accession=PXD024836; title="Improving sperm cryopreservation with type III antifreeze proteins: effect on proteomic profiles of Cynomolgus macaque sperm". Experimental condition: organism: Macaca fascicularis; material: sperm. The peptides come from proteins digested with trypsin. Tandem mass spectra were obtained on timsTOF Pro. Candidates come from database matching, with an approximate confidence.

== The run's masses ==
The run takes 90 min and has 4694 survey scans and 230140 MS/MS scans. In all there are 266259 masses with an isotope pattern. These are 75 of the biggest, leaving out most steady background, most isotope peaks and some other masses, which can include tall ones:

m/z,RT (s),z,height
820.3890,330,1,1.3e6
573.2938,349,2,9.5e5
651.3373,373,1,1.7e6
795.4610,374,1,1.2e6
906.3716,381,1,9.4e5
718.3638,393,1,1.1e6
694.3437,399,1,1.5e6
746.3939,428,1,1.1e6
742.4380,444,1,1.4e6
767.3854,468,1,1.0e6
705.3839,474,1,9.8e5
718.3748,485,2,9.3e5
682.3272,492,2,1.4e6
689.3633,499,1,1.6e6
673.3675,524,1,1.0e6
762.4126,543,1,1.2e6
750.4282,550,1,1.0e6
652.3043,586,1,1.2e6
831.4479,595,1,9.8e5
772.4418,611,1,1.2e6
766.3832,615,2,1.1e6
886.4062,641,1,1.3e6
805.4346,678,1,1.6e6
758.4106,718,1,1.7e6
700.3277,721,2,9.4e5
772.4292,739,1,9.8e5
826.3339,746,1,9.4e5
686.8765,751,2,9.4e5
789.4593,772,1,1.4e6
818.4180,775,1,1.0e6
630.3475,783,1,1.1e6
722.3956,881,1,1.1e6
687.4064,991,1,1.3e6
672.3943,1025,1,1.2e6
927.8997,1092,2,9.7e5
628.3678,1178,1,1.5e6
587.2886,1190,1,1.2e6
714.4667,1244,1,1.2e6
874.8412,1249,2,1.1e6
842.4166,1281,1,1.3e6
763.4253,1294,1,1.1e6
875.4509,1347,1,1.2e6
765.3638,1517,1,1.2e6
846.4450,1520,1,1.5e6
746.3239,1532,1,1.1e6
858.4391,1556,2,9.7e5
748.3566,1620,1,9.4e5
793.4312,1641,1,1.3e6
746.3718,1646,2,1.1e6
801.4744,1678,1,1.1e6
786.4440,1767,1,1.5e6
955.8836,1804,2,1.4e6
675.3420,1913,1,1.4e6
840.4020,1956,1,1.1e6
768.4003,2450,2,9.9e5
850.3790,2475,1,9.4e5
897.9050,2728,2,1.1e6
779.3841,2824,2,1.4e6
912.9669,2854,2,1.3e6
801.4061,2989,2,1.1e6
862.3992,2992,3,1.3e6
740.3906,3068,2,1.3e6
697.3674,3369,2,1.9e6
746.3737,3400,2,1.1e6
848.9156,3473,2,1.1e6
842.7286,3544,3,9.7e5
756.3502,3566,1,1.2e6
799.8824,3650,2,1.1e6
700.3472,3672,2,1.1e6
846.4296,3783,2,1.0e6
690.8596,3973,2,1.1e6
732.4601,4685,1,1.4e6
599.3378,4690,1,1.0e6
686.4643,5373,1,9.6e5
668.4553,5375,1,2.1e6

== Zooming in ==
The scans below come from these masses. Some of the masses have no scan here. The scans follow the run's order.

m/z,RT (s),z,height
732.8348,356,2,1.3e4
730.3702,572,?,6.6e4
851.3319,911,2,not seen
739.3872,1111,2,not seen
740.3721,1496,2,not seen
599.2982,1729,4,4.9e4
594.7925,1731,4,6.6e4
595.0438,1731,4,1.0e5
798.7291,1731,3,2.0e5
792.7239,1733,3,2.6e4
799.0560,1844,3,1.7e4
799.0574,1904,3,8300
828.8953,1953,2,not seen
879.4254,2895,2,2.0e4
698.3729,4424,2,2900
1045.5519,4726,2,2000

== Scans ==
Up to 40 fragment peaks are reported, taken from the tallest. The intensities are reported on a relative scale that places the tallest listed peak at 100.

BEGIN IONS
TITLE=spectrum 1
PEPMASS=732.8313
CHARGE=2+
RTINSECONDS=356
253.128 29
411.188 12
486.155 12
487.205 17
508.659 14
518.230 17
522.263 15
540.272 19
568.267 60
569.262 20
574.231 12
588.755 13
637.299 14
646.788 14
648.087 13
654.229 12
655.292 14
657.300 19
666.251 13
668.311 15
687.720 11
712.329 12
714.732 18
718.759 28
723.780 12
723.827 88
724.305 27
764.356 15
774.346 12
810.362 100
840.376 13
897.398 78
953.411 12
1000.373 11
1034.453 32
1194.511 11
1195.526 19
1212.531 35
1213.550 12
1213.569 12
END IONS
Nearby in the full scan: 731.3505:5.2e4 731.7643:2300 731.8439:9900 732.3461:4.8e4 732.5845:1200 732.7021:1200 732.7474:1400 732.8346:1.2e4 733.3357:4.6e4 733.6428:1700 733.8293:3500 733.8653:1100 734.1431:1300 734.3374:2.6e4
Fragment matches: 253.128 = y2, 411.188 = b8-H2O^2, 540.272 = a5, 568.267 = b5, 637.299 = b6-H2O, 646.788 = b13-NH3^2, 655.292 = b6, 668.311 = y13^2, 723.827 = parent-H2O^2, 724.305 = parent-NH3^2, 810.362 = y8, 897.398 = y9, 953.411 = b9, 1034.453 = y10, 1194.511 = b12-H2O, 1195.526 = b12-NH3, 1212.531 = b12
Possible sequences:
1) ETSLHSPSNTSAPH (confidence 90%)

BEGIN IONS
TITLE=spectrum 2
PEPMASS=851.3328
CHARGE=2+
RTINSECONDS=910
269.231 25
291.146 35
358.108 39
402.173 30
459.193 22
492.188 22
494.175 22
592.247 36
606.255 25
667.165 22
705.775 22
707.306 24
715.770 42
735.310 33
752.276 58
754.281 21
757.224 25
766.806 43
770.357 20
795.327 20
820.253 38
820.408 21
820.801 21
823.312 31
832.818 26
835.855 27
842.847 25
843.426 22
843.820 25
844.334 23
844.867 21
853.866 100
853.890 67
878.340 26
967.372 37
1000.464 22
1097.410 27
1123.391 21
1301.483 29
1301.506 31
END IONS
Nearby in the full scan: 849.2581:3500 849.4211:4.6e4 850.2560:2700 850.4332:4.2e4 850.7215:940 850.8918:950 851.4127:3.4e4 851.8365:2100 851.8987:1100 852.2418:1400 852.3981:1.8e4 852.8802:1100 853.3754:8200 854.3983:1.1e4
Fragment matches: 402.173 = b3, 459.193 = b4, 592.247 = y4, 705.775 = y12-H2O^2, 735.310 = b6, 752.276 = y5, 823.312 = y6, 967.372 = y8
Possible sequences:
1) C[+57.0215]LQGFEGSAC[+57.0215]QC[+57.0215]ER (confidence 90%)

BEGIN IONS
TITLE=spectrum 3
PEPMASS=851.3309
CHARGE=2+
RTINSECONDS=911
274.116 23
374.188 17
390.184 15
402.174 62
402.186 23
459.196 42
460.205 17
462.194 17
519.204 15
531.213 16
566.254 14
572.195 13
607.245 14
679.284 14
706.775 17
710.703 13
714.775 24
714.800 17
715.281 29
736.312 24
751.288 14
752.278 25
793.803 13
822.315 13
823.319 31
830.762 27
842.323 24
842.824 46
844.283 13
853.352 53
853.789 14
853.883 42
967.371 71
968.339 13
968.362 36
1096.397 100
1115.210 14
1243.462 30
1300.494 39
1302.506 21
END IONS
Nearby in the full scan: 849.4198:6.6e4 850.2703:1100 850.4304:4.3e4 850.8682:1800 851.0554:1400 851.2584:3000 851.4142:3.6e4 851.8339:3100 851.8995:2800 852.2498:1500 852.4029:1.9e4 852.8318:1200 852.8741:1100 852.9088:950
Same precursor as scan 2 and at about the same time. Recurring here: that scan's b4, y5, y6 and y8.
Fragment matches: 274.116 = b2, 374.188 = a3, 402.186 = b3, 459.196 = b4, 462.194 = int. QGFE, 714.775 = y12^2, 715.281 = y12^2+i, 752.278 = y5, 823.319 = y6, 842.323 = parent-H2O^2, 842.824 = parent-NH3^2, 967.371 = y8, 1096.397 = y9, 1243.462 = y10, 1300.494 = y11
Possible sequences:
1) C[+57.0215]LQGFEGSAC[+57.0215]QC[+57.0215]ER (confidence 99%)

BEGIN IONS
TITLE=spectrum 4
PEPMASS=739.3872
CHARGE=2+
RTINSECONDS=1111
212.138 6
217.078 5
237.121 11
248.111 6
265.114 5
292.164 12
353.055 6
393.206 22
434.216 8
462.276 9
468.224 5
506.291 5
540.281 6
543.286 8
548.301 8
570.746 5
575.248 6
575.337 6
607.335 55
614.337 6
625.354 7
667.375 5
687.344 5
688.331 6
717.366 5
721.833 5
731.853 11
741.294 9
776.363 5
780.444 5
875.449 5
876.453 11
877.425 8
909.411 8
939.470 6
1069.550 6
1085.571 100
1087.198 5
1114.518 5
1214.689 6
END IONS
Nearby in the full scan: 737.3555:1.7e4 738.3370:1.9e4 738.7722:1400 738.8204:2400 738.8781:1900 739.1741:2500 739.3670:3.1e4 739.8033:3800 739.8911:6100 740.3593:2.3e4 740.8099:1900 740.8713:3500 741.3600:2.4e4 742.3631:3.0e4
Fragment matches: 217.078 = int. SE, 237.121 = a2, 265.114 = b2, 393.206 = b3, 434.216 = y4, 543.286 = y10^2, 607.335 = y11^2, 776.363 = y7, 1085.571 = y10
Possible sequences:
1) TYKPLVNDISEAK (confidence 90%)

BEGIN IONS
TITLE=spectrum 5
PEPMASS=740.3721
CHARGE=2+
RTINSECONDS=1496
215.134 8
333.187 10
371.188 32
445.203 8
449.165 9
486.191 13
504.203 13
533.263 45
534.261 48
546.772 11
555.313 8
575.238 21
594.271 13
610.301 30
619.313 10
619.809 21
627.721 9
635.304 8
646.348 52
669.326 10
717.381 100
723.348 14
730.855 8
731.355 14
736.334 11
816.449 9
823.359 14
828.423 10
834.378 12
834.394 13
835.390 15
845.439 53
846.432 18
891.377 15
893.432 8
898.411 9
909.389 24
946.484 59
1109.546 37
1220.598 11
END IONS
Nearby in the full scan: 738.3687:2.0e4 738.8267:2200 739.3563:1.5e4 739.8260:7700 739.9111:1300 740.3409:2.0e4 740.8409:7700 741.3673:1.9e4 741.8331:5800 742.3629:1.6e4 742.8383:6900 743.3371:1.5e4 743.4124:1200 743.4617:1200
Fragment matches: 215.134 = a2, 371.188 = b3, 533.263 = y5, 534.261 = b4, 546.772 = y10-NH3^2, 610.301 = y11-H2O^2, 619.313 = y11^2, 635.304 = b5, 646.348 = y6, 717.381 = y7, 731.355 = parent-H2O^2, 828.423 = y8-NH3, 834.394 = b7, 845.439 = y8, 946.484 = y9, 1109.546 = y10, 1220.598 = y11-NH3
Possible sequences:
1) LEQYTQAIETAGR (confidence 99%)

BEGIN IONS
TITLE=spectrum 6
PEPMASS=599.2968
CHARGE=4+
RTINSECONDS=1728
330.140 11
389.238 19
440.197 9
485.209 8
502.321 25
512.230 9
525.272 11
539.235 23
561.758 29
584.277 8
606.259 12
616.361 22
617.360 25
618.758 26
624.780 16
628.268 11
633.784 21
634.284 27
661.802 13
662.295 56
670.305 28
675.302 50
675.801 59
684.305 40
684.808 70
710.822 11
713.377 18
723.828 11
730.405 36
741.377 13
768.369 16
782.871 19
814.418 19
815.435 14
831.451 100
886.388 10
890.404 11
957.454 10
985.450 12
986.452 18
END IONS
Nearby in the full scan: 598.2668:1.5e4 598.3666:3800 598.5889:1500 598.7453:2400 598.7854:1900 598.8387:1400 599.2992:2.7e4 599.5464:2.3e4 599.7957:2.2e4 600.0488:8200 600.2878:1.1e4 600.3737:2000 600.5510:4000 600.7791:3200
Fragment matches: 330.140 = int. TNN, 389.238 = y3, 485.209 = int. HFEA, 502.321 = y4, 539.235 = b4, 561.758 = b9^2, 616.361 = y5, 624.780 = b11-H2O^2, 633.784 = b11^2, 634.284 = b11^2+i, 675.302 = b12-H2O^2, 675.801 = b12-NH3^2, 684.305 = b12^2, 713.377 = y6-NH3, 723.828 = b13-H2O^2, 730.405 = y6, 814.418 = y7-NH3, 831.451 = y7, 886.388 = b7, 957.454 = a8, 985.450 = b8
Possible sequences:
1) LC[+57.0215]QHFEAVHSGTPVTNNLLEK (confidence 99%)

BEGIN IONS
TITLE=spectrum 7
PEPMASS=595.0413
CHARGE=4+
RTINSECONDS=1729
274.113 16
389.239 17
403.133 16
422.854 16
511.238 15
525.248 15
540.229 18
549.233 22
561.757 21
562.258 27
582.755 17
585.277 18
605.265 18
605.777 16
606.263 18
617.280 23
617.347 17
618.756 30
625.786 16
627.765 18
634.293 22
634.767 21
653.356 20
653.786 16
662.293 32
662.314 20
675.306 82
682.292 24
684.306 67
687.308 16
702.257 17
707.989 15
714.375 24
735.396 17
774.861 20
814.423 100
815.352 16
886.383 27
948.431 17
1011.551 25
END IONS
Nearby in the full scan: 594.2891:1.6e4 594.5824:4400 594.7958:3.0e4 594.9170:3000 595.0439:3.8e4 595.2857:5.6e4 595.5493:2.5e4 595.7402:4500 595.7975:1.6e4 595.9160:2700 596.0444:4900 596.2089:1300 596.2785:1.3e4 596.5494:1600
Fragment matches: 389.239 = y3, 422.854 = b11^3, 561.757 = b9^2, 562.258 = b9^2+i, 605.265 = b10^2, 675.306 = b12-H2O^2, 684.306 = b12^2, 814.423 = y7, 815.352 = b6, 886.383 = b7
Possible sequences:
1) LC[+57.0215]QHFEAVHSGTPVTN[-17.0265]NLLEK (confidence 20%)
2) LC[+57.0215]QHFEAVHSGTPVTNN[-17.0265]LLEK (confidence 20%)
The doubt is over which residue is modified.

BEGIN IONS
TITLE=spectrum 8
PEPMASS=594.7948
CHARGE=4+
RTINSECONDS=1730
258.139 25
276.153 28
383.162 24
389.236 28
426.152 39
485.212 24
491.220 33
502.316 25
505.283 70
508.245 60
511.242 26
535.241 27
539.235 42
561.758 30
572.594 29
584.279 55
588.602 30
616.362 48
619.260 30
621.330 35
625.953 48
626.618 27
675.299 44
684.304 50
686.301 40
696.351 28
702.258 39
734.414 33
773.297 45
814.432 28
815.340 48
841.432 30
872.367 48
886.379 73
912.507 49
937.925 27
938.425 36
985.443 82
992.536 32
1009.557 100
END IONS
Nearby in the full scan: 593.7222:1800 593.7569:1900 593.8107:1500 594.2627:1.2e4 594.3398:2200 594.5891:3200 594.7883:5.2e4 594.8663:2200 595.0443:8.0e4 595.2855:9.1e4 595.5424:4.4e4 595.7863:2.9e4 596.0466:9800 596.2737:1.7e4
Against scan 6, this peptide measures about 18.01 Da lighter. The peaks in common include scan 6's b4, b7, b8, b9^2, b12^2, y3, y4 and y5.
Fragment matches: 258.139 = y2-H2O, 276.153 = y2, 383.162 = int. HSGT, 389.236 = y3, 426.152 = int. C[+57.0215]QH, 485.212 = int. HFEA, 502.316 = y4, 505.283 = y9^2, 508.245 = int. PVT[-18.0106]NN, 511.242 = a4, 539.235 = b4, 561.758 = b9^2, 616.362 = y5, 621.330 = int. PVT[-18.0106]NNL, 675.299 = b12-H2O^2, 684.304 = b12^2, 686.301 = b5, 815.340 = b6, 886.379 = b7, 912.507 = y8, 937.925 = b17^2, 938.425 = b17^2+i, 985.443 = b8, 992.536 = y9-NH3, 1009.557 = y9
Possible sequences:
1) LC[+57.0215]QHFEAVHSGTPVT[-18.0106]NNLLEK (confidence 85%)

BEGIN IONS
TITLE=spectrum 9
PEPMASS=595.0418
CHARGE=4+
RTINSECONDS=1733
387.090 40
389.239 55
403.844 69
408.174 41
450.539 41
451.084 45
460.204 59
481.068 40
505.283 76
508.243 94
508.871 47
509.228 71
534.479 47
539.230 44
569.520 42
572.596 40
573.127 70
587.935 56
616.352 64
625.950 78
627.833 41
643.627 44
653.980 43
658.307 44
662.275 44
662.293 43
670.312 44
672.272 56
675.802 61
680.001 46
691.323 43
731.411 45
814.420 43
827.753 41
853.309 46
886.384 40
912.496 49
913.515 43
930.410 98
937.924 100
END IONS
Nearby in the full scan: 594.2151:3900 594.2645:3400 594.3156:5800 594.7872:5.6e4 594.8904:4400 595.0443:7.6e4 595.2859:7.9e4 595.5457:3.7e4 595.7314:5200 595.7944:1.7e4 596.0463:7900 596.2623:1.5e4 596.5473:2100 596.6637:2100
Fragment matches: 389.239 = y3, 408.174 = b6^2, 539.230 = b4, 625.950 = b17^3, 675.802 = b12-NH3^2, 814.420 = y7, 886.384 = b7, 913.515 = y8
Possible sequences:
1) LC[+57.0215]QHFEAVHSGTPVTNN[-17.0265]LLEK (confidence 15%)
2) LC[+57.0215]QHFEAVHSGTPVTN[-17.0265]NLLEK (confidence 15%)
The doubt is over which residue is modified.

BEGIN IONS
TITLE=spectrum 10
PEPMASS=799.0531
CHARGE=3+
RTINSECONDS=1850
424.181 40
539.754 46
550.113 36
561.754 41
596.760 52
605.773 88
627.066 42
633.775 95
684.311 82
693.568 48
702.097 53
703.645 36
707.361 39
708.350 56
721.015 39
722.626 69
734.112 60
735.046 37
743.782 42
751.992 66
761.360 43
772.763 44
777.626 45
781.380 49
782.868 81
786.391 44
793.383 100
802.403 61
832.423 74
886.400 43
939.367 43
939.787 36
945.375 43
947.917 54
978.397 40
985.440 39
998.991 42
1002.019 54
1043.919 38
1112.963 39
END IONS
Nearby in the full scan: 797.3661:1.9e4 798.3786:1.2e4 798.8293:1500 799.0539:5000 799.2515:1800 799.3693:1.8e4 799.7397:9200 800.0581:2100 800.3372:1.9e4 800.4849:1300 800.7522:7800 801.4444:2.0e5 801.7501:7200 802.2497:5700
Fragment matches: -
Possible sequences: none found

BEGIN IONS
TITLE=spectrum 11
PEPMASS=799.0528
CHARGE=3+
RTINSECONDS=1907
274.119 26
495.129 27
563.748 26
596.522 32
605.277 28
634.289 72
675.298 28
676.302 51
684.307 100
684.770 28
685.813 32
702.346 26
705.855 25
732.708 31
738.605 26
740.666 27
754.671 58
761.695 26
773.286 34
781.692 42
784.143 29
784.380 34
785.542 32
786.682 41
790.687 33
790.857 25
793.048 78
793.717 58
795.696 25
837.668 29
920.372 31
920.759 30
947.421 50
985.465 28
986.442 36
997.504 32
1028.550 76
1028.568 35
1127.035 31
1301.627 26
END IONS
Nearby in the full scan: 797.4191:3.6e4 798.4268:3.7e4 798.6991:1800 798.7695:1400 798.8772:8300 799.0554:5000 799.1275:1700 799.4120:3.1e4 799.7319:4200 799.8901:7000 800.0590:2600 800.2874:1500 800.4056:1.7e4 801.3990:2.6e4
Against scan 8, this peptide measures about 18.99 Da heavier. Recurring here: that scan's b8 and b12^2. Moved by the same mass, divided by the ion's charge: that scan's b17^2 to 947.421.
Fragment matches: 274.119 = b2, 605.277 = b10^2, 675.298 = b12-H2O^2, 684.307 = b12^2, 705.855 = y13^2, 793.048 = parent-H2O^3, 947.421 = b17^2, 985.465 = b8, 997.504 = y18^2, 1028.568 = y9
Possible sequences:
1) LC[+57.0215]QHFEAVHSGTPVTNN[+0.9840]LLEK (confidence 50%)
2) LC[+57.0215]QHFEAVHSGTPVTN[+0.9840]NLLEK (confidence 15%)
The doubt is over which residue is modified.

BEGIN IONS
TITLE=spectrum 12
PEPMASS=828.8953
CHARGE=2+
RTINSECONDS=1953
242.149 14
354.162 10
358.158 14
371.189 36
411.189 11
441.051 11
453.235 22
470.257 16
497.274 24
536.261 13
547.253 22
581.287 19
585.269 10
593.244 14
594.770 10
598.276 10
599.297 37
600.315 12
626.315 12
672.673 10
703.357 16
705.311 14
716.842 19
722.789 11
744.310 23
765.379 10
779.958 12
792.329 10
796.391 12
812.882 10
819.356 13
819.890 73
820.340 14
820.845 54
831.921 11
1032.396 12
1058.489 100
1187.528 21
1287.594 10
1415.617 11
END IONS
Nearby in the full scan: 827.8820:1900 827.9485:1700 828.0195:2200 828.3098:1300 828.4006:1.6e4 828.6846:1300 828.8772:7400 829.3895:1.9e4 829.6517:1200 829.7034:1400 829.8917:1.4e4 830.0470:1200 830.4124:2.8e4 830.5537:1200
Fragment matches: 242.149 = b2, 354.162 = b3-NH3, 358.158 = int. EVE, 371.189 = b3, 453.235 = b4-NH3, 470.257 = b4, 581.287 = b5-H2O, 585.269 = y10-H2O^2, 599.297 = b5, 703.357 = y6, 819.890 = parent-H2O^2, 1058.489 = y9, 1187.528 = y10
Possible sequences:
1) QLEVEPEELEAENK (confidence 90%)

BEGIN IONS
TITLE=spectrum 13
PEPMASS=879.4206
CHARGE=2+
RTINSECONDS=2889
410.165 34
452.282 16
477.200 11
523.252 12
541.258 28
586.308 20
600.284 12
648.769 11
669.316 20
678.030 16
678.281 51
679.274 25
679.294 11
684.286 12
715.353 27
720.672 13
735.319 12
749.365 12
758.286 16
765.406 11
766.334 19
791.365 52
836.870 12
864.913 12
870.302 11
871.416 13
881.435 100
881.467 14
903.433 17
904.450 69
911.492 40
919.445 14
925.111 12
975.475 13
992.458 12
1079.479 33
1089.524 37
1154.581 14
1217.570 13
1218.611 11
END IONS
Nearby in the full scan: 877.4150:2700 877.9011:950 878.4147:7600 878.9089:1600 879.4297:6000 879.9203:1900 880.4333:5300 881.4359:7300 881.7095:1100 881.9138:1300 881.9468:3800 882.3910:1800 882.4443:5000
Fragment matches: 410.165 = b3-H2O, 523.252 = b4-H2O, 541.258 = b4, 600.284 = y10-H2O^2, 669.316 = b5, 678.281 = y5, 766.334 = b6-NH3, 791.365 = y6, 904.450 = y7, 975.475 = y8, 1089.524 = y9, 1217.570 = y10
Possible sequences:
1) YYTLQNAIIEDC[+57.0215]VR (confidence 90%)

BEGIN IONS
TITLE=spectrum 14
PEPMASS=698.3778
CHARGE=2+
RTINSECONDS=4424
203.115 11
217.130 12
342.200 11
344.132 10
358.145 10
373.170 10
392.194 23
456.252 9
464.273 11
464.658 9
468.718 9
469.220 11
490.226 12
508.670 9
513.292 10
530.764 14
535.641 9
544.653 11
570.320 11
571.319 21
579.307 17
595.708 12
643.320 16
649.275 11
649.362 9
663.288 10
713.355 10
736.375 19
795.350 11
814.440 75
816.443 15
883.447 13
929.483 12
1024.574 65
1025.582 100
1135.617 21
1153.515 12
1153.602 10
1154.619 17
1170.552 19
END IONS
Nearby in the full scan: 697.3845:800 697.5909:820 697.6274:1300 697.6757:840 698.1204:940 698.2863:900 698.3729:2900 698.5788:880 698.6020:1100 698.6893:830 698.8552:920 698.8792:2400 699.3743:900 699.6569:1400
Fragment matches: 392.194 = int. PFF, 464.273 = y7^2, 469.220 = b4, 570.320 = y4, 814.440 = y6, 1024.574 = y8, 1135.617 = y9-H2O, 1153.602 = y9
Possible sequences:
1) LEEPLPFFYLK (confidence 80%)

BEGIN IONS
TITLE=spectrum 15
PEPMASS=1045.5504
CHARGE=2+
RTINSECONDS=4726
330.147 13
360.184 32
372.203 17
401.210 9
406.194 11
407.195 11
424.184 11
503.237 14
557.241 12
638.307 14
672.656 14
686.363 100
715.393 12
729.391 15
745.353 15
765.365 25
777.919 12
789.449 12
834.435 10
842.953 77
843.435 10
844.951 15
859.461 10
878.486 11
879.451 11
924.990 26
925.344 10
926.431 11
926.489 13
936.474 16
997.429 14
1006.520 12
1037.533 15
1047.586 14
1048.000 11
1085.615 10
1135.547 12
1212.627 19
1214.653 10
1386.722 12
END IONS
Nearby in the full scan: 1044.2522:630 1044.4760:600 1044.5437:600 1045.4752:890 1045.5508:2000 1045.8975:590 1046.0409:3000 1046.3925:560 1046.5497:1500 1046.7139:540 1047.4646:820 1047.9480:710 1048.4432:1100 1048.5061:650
Fragment matches: 360.184 = int. PYV, 406.194 = b3, 424.184 = int. YPY, 503.237 = b4, 686.363 = y6, 765.365 = b6, 834.435 = y14-NH3^2, 842.953 = y14^2, 1006.520 = b8, 1135.547 = b9, 1212.627 = y10, 1386.722 = b11-H2O
Possible sequences:
1) EIYPYVIQELRPTLNEL (confidence 65%)

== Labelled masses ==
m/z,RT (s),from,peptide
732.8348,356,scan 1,ETSLHSPSNTSAPH
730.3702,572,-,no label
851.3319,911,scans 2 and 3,C[+57.0215]LQGFEGSAC[+57.0215]QC[+57.0215]ER
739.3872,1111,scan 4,TYKPLVNDISEAK
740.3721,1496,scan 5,LEQYTQAIETAGR
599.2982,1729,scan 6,LC[+57.0215]QHFEAVHSGTPVTNNLLEK
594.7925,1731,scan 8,LC[+57.0215]QHFEAVHSGTPVT[-18.0106]NNLLEK
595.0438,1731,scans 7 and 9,LC[+57.0215]QHFEAVHSGTPVTN[-17.0265]NLLEK (only a guess)
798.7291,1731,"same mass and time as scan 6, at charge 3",LC[+57.0215]QHFEAVHSGTPVTNNLLEK
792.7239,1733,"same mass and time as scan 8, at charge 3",LC[+57.0215]QHFEAVHSGTPVT[-18.0106]NNLLEK
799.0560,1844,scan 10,no label
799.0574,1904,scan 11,LC[+57.0215]QHFEAVHSGTPVTNN[+0.9840]LLEK (uncertain)
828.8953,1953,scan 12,QLEVEPEELEAENK
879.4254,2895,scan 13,YYTLQNAIIEDC[+57.0215]VR
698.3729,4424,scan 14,LEEPLPFFYLK (uncertain)
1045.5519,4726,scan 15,EIYPYVIQELRPTLNEL (uncertain)